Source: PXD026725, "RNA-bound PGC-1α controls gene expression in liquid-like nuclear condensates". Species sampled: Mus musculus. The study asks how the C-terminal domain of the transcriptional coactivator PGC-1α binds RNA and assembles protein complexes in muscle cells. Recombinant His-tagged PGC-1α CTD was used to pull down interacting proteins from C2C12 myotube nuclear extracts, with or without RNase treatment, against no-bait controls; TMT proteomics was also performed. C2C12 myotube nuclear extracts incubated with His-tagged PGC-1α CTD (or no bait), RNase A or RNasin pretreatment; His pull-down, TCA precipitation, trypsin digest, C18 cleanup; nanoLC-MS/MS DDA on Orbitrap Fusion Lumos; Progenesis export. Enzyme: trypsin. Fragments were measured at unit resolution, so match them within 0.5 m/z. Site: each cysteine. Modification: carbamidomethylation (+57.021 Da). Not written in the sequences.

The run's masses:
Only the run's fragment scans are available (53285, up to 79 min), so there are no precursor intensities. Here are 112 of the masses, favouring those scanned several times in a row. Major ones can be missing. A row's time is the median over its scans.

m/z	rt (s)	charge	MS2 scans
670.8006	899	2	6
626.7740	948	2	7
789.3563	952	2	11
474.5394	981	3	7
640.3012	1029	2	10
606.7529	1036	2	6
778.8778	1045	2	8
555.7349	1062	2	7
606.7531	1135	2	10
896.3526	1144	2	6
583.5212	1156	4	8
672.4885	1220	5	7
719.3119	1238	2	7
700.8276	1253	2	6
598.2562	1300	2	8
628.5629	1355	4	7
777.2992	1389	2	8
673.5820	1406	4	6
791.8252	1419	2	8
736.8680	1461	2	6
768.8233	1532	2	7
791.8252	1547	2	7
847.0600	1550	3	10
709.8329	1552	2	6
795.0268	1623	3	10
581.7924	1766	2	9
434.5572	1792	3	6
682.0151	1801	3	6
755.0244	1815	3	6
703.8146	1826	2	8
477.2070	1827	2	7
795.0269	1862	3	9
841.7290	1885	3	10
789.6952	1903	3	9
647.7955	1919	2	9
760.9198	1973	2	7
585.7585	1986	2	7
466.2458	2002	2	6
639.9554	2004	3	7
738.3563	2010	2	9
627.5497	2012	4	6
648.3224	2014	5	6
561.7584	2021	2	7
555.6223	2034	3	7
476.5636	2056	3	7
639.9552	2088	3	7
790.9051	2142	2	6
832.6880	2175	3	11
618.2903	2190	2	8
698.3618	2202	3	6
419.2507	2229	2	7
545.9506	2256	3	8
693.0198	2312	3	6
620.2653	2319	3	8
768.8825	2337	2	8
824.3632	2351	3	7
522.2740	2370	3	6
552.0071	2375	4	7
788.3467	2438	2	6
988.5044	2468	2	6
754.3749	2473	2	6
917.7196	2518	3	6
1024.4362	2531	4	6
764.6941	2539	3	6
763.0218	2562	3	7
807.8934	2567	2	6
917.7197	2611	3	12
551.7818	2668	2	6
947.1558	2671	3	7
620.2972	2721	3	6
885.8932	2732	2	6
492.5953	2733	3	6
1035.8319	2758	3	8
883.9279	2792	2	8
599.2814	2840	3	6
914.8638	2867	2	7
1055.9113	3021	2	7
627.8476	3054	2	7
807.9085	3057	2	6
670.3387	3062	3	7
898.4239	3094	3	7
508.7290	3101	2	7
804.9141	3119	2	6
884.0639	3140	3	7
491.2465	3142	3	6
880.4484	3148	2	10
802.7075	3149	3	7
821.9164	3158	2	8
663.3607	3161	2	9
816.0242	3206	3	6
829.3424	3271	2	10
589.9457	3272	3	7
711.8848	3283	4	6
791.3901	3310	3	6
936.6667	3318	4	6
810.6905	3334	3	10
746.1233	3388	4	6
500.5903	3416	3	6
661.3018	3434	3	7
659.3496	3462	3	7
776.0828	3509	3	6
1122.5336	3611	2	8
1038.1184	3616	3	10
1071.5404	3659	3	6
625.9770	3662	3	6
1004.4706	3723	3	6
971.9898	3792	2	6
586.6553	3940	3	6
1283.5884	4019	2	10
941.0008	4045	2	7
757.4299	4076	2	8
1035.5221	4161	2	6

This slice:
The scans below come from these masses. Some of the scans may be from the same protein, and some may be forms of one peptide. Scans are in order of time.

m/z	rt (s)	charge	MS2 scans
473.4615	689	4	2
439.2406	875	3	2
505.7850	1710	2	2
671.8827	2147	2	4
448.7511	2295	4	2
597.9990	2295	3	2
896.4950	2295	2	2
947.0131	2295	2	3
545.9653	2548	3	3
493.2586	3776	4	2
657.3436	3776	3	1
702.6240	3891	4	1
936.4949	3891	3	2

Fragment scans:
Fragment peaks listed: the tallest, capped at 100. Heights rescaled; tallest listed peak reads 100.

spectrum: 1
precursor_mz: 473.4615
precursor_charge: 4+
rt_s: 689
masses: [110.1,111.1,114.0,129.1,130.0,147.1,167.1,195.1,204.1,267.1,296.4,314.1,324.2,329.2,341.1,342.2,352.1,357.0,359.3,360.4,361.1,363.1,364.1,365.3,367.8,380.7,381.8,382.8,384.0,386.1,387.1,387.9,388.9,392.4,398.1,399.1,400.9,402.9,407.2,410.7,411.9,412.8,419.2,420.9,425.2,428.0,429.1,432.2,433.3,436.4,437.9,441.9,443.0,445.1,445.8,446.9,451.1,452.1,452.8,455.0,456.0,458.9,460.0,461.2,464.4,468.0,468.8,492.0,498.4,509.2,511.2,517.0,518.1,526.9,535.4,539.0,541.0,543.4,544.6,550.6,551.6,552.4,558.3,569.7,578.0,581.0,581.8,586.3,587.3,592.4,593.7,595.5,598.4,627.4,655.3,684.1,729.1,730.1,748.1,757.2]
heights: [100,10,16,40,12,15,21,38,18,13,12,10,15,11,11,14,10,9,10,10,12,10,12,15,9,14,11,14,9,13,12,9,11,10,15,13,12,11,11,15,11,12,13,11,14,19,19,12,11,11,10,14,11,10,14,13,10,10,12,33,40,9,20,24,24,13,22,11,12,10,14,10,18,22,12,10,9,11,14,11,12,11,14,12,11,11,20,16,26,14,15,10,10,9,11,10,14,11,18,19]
Peptide: [Acetyl]-AAGHGHEHGHEHGHGHGK
P(correct): 0.99
From: NADH dehydrogenase [ubiquinone] 1 beta subcomplex subunit 3 (Ndufb3, Q9CQZ6)
Peak annotations: 147.1: y1, 204.1: y2, 341.1: y3, 398.1: y4, 535.4: y5, 592.4: y6, 498.4: y9++, 526.9: y10++, 595.5: y11++, 114.0: b1, 581.8: b11++, 129.1: y1-H2O, 110.1: Imm-H

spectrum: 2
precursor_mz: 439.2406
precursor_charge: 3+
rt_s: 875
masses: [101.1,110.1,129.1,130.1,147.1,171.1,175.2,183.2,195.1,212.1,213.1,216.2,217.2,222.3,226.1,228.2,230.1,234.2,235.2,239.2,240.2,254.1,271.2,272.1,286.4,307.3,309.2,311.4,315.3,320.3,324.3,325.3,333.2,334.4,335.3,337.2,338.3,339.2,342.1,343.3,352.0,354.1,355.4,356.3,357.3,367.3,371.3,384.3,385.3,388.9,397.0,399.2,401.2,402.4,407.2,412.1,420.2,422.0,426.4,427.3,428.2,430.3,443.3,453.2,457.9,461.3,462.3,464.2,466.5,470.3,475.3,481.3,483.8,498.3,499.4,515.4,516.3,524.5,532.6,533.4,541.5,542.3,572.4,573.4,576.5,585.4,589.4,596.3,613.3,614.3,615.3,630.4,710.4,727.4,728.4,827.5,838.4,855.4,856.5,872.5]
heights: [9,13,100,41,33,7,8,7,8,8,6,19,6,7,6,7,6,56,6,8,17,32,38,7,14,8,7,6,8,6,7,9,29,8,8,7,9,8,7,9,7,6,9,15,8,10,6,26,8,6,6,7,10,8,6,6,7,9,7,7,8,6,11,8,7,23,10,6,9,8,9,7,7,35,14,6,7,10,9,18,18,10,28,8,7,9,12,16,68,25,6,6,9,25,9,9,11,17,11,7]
Peptide: NRINDNQKVSK
P(correct): 0.99
From: Troponin T, cardiac muscle (Tnnt2, P50752)
Peak annotations: 147.1: y1, 234.2: y2, 333.2: y3, 461.3: y4, 589.4: y5, 271.2: b2, 384.3: b3, 498.3: b4, 613.3: b5, 307.3: b5++, 727.4: b6, 855.4: b7, 428.2: b7++, 585.4: b10++, 129.1: y1-H2O, 216.2: y2-H2O, 443.3: y4-H2O, 572.4: y5-NH3, 254.1: b2-NH3, 481.3: b4-NH3, 356.3: a3, 470.3: a4, 385.3: b3 13C, 462.3: y4 13C, 499.4: b4 13C, 573.4: y5-NH3 13C, 614.3: b5 13C, 728.4: b6 13C, 856.5: b7 13C

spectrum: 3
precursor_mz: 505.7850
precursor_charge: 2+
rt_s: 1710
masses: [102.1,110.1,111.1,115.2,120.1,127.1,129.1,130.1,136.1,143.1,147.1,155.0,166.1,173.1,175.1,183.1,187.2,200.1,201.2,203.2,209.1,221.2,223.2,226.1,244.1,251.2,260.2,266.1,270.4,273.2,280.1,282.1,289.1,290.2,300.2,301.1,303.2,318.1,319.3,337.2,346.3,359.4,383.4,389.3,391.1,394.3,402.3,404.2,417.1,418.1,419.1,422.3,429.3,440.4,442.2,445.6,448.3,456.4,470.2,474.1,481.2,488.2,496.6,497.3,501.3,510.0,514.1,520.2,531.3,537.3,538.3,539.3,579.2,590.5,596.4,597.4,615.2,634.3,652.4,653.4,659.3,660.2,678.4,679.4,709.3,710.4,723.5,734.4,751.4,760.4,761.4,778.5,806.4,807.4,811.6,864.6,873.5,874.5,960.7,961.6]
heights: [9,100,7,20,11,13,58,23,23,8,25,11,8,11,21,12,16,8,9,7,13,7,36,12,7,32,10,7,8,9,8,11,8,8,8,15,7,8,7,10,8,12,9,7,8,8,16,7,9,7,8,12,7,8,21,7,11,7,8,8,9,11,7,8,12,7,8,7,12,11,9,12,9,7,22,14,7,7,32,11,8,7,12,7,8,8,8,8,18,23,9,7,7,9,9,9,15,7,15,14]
Peptide: HLTEGNVLK
P(correct): 0.99
From: Cell adhesion molecule-related/down-regulated by oncogenes (Cdon, Q32MD9)
Peak annotations: 147.1: y1, 260.2: y2, 359.4: y3, 659.3: y6, 760.4: y7, 873.5: y8, 251.2: b2, 481.2: b4, 652.4: b6, 751.4: b7, 129.1: y1-H2O, 456.4: y4-NH3, 520.2: b5-H2O, 634.3: b6-H2O, 734.4: b7-NH3, 223.2: a2, 653.4: b6 13C, 761.4: y7 13C, 874.5: y8 13C

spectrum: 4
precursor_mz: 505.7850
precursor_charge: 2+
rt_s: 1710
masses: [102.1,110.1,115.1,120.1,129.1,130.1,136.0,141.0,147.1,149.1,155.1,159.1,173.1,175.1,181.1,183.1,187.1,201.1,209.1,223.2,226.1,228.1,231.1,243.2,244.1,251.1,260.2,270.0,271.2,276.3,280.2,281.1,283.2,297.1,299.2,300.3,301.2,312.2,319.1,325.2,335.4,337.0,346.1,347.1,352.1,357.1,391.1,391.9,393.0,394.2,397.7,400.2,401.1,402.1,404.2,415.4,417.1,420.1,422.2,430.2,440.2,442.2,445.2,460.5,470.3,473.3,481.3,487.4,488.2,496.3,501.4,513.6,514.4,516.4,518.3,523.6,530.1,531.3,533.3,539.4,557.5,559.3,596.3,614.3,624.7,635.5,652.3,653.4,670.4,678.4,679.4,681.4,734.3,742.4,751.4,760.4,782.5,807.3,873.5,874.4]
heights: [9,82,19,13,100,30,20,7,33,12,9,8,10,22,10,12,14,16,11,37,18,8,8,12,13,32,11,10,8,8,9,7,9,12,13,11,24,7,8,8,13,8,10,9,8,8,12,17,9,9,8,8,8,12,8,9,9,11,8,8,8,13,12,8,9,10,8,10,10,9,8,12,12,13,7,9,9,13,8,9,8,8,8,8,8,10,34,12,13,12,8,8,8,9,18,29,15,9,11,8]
Same precursor as scan 3 and at about the same time. Shared peaks include that scan's b2, b4, b6, b7, y1, y2, y7 and y8.
Peptide: HLTEGNVLK
P(correct): 0.99
From: Cell adhesion molecule-related/down-regulated by oncogenes (Cdon, Q32MD9)
Peak annotations: 147.1: y1, 260.2: y2, 473.3: y4, 760.4: y7, 873.5: y8, 251.1: b2, 352.1: b3, 481.3: b4, 652.3: b6, 751.4: b7, 129.1: y1-H2O, 243.2: y2-NH3, 742.4: y7-H2O, 734.3: b7-NH3, 223.2: a2, 653.4: b6 13C

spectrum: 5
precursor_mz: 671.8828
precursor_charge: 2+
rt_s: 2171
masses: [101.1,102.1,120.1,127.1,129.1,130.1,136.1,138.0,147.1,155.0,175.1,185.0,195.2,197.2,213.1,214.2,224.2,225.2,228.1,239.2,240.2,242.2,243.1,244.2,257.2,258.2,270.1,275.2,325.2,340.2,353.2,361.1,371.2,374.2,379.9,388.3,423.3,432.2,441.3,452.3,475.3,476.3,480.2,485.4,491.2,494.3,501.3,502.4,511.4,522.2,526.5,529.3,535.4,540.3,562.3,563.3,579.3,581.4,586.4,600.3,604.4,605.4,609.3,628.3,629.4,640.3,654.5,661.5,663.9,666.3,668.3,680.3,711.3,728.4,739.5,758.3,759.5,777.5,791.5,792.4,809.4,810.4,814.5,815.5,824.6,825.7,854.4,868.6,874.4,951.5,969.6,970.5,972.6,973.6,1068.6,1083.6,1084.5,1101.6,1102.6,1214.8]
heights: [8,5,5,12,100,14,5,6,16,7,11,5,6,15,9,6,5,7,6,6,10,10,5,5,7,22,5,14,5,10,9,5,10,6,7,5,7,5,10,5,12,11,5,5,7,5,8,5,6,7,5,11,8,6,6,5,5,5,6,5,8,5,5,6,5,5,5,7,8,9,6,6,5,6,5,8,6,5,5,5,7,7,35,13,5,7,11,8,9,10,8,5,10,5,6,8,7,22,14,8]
Peptide: KIEGTPLETVQK
P(correct): 0.99
From: NADH dehydrogenase [ubiquinone] 1 beta subcomplex subunit 3 (Ndufb3, Q9CQZ6)
Peak annotations: 147.1: y1, 275.2: y2, 374.2: y3, 475.3: y4, 604.4: y5, 814.5: y7, 972.6: y9, 1101.6: y10, 1214.8: y11, 242.2: b2, 371.2: b3, 529.3: b5, 739.5: b7, 868.6: b8, 969.6: b9, 1068.6: b10, 129.1: y1-H2O, 257.2: y2-H2O, 258.2: y2-NH3, 586.4: y5-H2O, 1083.6: y10-H2O, 224.2: b2-H2O, 225.2: b2-NH3, 353.2: b3-H2O, 511.4: b5-H2O, 609.3: b6-NH3, 951.5: b9-H2O, 101.1: a1, 501.3: a5, 815.5: y7 13C, 970.5: b9 13C, 973.6: y9 13C, 1102.6: y10 13C

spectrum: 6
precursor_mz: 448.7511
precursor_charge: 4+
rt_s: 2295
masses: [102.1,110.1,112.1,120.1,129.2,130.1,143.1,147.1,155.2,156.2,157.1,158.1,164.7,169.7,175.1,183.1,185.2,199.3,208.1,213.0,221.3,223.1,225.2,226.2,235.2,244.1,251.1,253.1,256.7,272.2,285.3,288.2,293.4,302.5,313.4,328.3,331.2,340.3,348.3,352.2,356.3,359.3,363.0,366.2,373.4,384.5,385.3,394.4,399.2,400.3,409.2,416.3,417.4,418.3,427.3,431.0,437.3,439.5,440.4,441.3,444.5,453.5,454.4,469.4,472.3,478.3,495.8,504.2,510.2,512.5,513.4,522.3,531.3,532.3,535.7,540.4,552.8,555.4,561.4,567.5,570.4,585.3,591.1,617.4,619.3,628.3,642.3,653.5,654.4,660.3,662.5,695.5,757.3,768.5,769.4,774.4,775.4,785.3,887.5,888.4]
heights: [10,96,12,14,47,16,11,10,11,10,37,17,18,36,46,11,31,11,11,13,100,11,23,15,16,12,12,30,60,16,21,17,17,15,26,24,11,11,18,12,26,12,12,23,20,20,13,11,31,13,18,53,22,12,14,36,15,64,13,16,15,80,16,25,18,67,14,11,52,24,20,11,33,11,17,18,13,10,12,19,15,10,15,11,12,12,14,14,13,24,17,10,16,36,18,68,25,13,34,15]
Peptide: RKALAIDHLNEDQLR
P(correct): 0.99
From: Troponin T, cardiac muscle (Tnnt2, P50752)
Peak annotations: 175.1: y1, 288.2: y2, 416.3: y3, 531.3: y4, 660.3: y5, 774.4: y6, 887.5: y7, 570.4: y9++, 662.5: y11++, 285.3: b2, 143.1: b2++, 356.3: b3, 469.4: b4, 235.2: b4++, 540.4: b5, 653.5: b6, 768.5: b7, 453.5: b8++, 510.2: b9++, 157.1: y1-H2O, 642.3: y5-H2O, 129.2: a1, 328.3: a3, 110.1: Imm-H, 532.3: y4 13C, 769.4: b7 13C, 775.4: y6 13C, 888.4: y7 13C

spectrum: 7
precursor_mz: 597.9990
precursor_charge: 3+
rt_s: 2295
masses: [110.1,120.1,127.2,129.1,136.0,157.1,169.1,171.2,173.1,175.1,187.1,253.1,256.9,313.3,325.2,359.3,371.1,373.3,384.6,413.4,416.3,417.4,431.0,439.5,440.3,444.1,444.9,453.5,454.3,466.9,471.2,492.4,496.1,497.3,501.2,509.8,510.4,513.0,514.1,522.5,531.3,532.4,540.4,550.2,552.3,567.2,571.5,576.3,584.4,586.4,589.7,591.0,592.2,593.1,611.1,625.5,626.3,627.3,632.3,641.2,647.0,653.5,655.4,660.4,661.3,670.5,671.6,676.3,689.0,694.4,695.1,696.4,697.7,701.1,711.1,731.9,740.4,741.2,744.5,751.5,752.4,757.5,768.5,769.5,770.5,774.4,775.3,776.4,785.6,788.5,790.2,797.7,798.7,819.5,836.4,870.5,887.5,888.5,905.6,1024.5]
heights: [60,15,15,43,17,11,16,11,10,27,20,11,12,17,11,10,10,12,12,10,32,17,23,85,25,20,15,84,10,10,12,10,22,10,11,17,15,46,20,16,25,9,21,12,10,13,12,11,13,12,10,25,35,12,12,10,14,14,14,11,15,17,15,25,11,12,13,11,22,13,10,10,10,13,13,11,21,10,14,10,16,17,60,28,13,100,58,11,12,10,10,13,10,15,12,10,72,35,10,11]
Same neutral mass as scan 6, in a different charge state and at about the same time. The peaks in common include that scan's b7, b8++, y1, y3, y4, y5, y6 and y7.
Peptide: RKALAIDHLNEDQLR
P(correct): 0.99
From: Troponin T, cardiac muscle (Tnnt2, P50752)
Peak annotations: 175.1: y1, 416.3: y3, 531.3: y4, 660.4: y5, 774.4: y6, 887.5: y7, 1024.5: y8, 513.0: y8++, 540.4: b5, 653.5: b6, 768.5: b7, 905.6: b8, 453.5: b8++, 689.0: b12++, 157.1: y1-H2O, 129.1: a1, 592.2: parent-H2O+++, 110.1: Imm-H, 532.4: y4 13C, 661.3: y5 13C, 769.5: b7 13C, 775.3: y6 13C, 888.5: y7 13C

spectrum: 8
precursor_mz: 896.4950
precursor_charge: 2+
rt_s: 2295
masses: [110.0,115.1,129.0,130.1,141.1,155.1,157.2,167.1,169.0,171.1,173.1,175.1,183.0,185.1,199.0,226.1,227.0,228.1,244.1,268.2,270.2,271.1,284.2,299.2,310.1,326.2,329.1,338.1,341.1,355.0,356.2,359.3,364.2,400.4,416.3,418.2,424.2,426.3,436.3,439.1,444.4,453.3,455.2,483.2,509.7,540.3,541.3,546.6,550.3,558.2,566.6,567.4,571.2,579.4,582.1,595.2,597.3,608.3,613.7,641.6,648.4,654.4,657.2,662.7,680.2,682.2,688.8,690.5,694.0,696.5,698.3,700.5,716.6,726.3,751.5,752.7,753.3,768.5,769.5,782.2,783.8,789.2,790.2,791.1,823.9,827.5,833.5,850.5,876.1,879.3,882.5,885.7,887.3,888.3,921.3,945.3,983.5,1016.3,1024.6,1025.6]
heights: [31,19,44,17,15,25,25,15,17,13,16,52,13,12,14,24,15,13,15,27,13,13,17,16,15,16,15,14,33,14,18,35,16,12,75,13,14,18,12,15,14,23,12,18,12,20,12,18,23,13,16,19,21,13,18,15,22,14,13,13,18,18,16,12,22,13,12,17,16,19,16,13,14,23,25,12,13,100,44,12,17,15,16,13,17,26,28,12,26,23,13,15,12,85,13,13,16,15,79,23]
Same neutral mass as scan 6, in a different charge state and at about the same time. Shared peaks include that scan's b3, b5, b7, y1 and y3.
Peptide: RKALAIDHLNEDQLR
P(correct): 0.99
From: Troponin T, cardiac muscle (Tnnt2, P50752)
Peak annotations: 175.1: y1, 416.3: y3, 1024.6: y8, 356.2: b3, 540.3: b5, 768.5: b7, 157.2: y1-H2O, 268.2: b2-NH3, 751.5: b7-NH3, 129.0: a1, 110.0: Imm-H, 752.7: b7-NH3 13C, 769.5: b7 13C, 1025.6: y8 13C

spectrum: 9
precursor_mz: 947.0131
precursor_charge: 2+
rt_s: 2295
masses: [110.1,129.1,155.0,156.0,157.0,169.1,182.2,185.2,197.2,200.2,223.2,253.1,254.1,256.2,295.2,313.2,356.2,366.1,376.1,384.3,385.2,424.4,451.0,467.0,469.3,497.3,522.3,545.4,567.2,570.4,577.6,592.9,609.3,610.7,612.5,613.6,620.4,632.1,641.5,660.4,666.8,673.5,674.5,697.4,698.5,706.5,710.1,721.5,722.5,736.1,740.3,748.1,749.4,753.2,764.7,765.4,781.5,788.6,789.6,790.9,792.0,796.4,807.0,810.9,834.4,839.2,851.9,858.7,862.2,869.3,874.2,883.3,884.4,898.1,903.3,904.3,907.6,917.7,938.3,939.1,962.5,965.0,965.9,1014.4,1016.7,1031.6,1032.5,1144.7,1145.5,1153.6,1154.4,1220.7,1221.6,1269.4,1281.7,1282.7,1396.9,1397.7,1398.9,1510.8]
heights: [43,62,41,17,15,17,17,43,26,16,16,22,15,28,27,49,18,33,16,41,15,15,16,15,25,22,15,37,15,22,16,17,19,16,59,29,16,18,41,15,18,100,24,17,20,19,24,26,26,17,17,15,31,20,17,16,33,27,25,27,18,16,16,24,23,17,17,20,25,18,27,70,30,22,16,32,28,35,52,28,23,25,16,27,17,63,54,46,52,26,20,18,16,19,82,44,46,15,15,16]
Peptide: KALAIDHLNEDQLREK
P(correct): 0.99
From: Troponin T, cardiac muscle (Tnnt2, P50752)
Peak annotations: 545.4: y4, 673.5: y5, 788.6: y6, 917.7: y7, 1031.6: y8, 1144.7: y9, 1281.7: y10, 641.5: y10++, 1396.9: y11, 883.3: y15++, 200.2: b2, 313.2: b3, 384.3: b4, 497.3: b5, 612.5: b6, 749.4: b7, 1220.7: b11, 129.1: y1-H2O, 182.2: b2-H2O, 295.2: b3-H2O, 356.2: a4, 469.3: a5, 721.5: a7, 874.2: b15++ or y15-H2O++, 938.3: parent-H2O++, 110.1: Imm-H, 385.2: b4 13C, 613.6: b6 13C, 674.5: y5 13C, 1221.6: b11 13C, 1282.7: y10 13C

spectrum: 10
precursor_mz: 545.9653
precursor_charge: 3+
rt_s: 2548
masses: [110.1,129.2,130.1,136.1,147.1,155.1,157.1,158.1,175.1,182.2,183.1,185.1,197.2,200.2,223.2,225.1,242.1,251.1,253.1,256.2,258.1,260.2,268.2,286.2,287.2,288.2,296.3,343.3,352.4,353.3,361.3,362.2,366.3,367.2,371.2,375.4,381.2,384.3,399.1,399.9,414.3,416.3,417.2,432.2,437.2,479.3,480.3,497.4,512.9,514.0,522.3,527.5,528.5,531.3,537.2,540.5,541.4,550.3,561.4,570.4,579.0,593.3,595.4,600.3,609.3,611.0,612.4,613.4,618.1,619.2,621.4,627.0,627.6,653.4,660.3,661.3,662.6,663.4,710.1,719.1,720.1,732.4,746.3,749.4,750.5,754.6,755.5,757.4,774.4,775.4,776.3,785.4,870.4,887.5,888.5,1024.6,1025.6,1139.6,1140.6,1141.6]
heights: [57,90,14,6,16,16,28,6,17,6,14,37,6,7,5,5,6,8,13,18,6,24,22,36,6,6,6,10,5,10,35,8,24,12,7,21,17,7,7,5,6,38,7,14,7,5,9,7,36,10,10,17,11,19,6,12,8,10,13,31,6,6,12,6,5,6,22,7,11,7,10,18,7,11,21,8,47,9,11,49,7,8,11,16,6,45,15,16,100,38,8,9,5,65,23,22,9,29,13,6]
Relative to scan 7, the neutral mass is about 156.10 Da lighter. Recurring here: that scan's y1, y3, y4, y5, y6, y7, y8 and y8++. Moved by the same mass, divided by the ion's charge: that scan's b5 to 384.3 (b4 here), b6 to 497.4 (b5 here), b7 to 612.4 (b6 here), b8 to 749.4 (b7 here), b8++ to 375.4 (b7++ here).
Peptide: KALAIDHLNEDQLR
P(correct): 0.99
From: Troponin T, cardiac muscle (Tnnt2, P50752)
Peak annotations: 175.1: y1, 288.2: y2, 416.3: y3, 531.3: y4, 660.3: y5, 774.4: y6, 887.5: y7, 1024.6: y8, 512.9: y8++, 1139.6: y9, 570.4: y9++, 627.0: y10++, 662.6: y11++, 719.1: y12++, 754.6: y13++, 200.2: b2, 384.3: b4, 497.4: b5, 612.4: b6, 749.4: b7, 375.4: b7++, 432.2: b8++, 611.0: b11++, 757.4: y6-NH3, 870.4: y7-NH3, 710.1: y12-H2O++, 182.2: b2-H2O, 183.1: b2-NH3, 296.3: b3-NH3, 479.3: b5-H2O, 157.1: y1-H2O or b3++, 366.3: b7-H2O++ or b4-H2O, 110.1: Imm-H, 417.2: y3 13C, 613.4: b6 13C, 661.3: y5 13C, 750.5: b7 13C, 775.4: y6 13C, 888.5: y7 13C, 1025.6: y8 13C, 1140.6: y9 13C

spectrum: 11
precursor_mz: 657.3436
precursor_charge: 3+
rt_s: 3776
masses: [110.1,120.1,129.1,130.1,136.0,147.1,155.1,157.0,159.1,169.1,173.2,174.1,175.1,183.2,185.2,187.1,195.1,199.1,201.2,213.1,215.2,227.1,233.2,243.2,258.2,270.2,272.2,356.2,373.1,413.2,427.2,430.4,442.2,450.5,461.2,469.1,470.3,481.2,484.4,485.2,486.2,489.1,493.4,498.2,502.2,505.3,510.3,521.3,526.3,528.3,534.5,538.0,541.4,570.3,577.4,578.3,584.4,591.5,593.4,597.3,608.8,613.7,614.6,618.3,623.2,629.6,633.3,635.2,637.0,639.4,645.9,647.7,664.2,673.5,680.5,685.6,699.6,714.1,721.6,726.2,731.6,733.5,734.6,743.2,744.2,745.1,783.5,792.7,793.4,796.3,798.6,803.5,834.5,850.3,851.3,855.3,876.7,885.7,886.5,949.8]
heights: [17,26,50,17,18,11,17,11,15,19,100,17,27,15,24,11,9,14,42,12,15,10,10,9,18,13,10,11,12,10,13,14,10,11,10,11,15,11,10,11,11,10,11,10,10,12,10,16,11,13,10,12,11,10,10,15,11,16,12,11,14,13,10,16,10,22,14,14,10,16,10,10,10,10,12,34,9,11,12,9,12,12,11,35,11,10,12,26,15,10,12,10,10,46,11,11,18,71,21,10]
Peptide: SLADVDTILAHTMGDVRR
P(correct): 0.99
From: Laminin subunit beta-2 (Lamb2, Q61292)
Peak annotations: 175.1: y1, 430.4: y3, 733.5: y6, 834.5: y7, 578.3: y10++, 685.6: y12++, 743.2: y13++, 792.7: y14++, 850.3: y15++, 885.7: y16++, 201.2: b2, 272.2: b3, 173.2: a2, 110.1: Imm-H

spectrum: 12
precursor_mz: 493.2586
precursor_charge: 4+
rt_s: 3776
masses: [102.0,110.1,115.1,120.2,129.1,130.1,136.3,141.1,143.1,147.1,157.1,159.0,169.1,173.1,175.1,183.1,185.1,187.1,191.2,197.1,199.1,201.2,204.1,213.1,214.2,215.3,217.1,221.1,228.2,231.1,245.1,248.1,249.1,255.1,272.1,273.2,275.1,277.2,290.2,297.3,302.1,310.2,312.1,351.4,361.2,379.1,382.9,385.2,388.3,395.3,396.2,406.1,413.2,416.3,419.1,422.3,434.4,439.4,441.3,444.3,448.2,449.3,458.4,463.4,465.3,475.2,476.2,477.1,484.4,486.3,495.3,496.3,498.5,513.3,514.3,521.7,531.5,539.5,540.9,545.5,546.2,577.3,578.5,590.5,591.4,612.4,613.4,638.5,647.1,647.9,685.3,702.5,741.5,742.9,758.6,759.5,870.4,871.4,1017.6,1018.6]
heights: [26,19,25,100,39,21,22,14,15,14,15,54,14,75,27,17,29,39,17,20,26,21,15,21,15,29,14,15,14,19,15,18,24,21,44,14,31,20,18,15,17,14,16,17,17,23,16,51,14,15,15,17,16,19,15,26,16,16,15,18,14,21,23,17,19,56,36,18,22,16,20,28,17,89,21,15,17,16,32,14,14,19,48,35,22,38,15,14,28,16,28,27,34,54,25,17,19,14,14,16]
Same neutral mass as scan 11, at another charge and at about the same time. The peaks in common include scan 11's b2, b3, y1, y10++ and y13++.
Peptide: SLADVDTILAHTMGDVRR
P(correct): 0.99
From: Laminin subunit beta-2 (Lamb2, Q61292)
Peak annotations: 175.1: y1, 545.5: y4, 521.7: y9++, 578.5: y10++, 742.9: y13++, 201.2: b2, 272.1: b3, 702.5: b7, 183.1: b2-H2O, 173.1: a2, 486.3: b5 or y8++, 110.1: Imm-H

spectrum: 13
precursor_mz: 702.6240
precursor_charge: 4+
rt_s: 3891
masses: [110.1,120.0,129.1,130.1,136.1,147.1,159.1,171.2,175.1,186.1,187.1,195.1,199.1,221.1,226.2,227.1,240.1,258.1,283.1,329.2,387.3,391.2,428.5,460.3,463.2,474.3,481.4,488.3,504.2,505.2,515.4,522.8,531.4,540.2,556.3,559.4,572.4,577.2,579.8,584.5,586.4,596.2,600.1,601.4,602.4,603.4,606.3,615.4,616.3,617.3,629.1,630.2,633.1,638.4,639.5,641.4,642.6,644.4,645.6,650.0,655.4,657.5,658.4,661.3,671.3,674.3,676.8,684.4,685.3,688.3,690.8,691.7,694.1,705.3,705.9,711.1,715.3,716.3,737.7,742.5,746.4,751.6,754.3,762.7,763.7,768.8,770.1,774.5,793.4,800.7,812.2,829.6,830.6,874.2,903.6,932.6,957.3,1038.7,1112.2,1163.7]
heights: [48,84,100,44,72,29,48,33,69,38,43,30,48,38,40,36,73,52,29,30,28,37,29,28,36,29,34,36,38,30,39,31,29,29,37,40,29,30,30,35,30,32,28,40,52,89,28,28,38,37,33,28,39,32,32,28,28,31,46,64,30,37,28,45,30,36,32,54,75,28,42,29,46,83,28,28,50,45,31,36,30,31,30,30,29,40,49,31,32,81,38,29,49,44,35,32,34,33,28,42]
Peptide: GSLIITFDVDFPKEQLTEEAKEGIK
P(correct): 0.99
From: DnaJ homolog subfamily B member 11 (Dnajb11, Q99KV1)
Peak annotations: 147.1: y1, 645.6: y6, 774.5: y7, 903.6: y8, 688.3: y12++, 800.7: y14++, 874.2: y15++, 1038.7: y18++, 1112.2: y19++, 258.1: b3, 531.4: b10++, 829.6: b8-H2O, 120.0: Imm-F

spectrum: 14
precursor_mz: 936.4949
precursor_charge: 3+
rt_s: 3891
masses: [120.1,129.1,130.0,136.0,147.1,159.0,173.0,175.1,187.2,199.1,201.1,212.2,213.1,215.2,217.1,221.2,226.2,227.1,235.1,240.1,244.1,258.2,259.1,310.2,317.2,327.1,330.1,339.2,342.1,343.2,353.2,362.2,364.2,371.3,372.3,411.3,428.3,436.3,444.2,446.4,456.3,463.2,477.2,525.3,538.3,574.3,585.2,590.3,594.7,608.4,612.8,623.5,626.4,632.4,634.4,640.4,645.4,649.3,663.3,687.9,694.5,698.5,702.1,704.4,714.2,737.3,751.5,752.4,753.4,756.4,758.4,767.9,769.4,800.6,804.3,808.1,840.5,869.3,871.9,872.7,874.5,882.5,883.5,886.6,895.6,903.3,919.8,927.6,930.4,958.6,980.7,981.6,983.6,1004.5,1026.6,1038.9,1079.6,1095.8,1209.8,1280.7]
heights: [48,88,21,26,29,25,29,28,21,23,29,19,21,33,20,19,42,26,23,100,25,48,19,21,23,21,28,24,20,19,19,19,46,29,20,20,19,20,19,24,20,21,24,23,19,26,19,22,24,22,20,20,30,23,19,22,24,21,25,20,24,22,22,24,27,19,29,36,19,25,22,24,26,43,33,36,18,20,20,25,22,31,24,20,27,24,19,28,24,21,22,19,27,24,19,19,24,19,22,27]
Same neutral mass as scan 13, in a different charge state and at about the same time. Shared peaks include scan 13's b3, y1, y6, y8, y12++, y14++ and y18++.
Peptide: GSLIITFDVDFPKEQLTEEAKEGIK
P(correct): 0.99
From: DnaJ homolog subfamily B member 11 (Dnajb11, Q99KV1)
Peak annotations: 147.1: y1, 317.2: y3, 446.4: y4, 574.3: y5, 645.4: y6, 903.3: y8, 1004.5: y9, 687.9: y12++, 752.4: y13++, 800.6: y14++, 1038.9: y18++, 258.2: b3, 371.3: b4, 129.1: y1-H2O, 428.3: y4-H2O, 756.4: y7-H2O, 240.1: b3-H2O, 353.2: b4-H2O, 120.1: Imm-F

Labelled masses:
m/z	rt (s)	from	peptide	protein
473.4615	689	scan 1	[Acetyl]-AAGHGHEHGHEHGHGHGK	Ndufb3
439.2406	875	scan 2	NRINDNQKVSK	Tnnt2
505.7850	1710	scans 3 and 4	HLTEGNVLK	Cdon
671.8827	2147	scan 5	KIEGTPLETVQK	Ndufb3
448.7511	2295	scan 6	RKALAIDHLNEDQLR	Tnnt2
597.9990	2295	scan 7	RKALAIDHLNEDQLR	Tnnt2
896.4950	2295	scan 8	RKALAIDHLNEDQLR	Tnnt2
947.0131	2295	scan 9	KALAIDHLNEDQLREK	Tnnt2
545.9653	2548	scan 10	KALAIDHLNEDQLR	Tnnt2
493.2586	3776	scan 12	SLADVDTILAHTMGDVRR	Lamb2
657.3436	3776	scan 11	SLADVDTILAHTMGDVRR	Lamb2
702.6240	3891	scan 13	GSLIITFDVDFPKEQLTEEAKEGIK	Dnajb11
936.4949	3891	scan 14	GSLIITFDVDFPKEQLTEEAKEGIK	Dnajb11

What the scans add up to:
- Scans 1 and 5: 2 peptides of NADH dehydrogenase [ubiquinone] 1 beta subcomplex subunit 3 (Ndufb3, Q9CQZ6). These scans cover residues 2-19 and 29-40 of its 104 residues.
- Scans 2, 6, 7, 8, 9 and 10: 4 peptides of Troponin T, cardiac muscle (Tnnt2, P50752). These scans cover residues 229-245 and 279-289 of its 301 residues.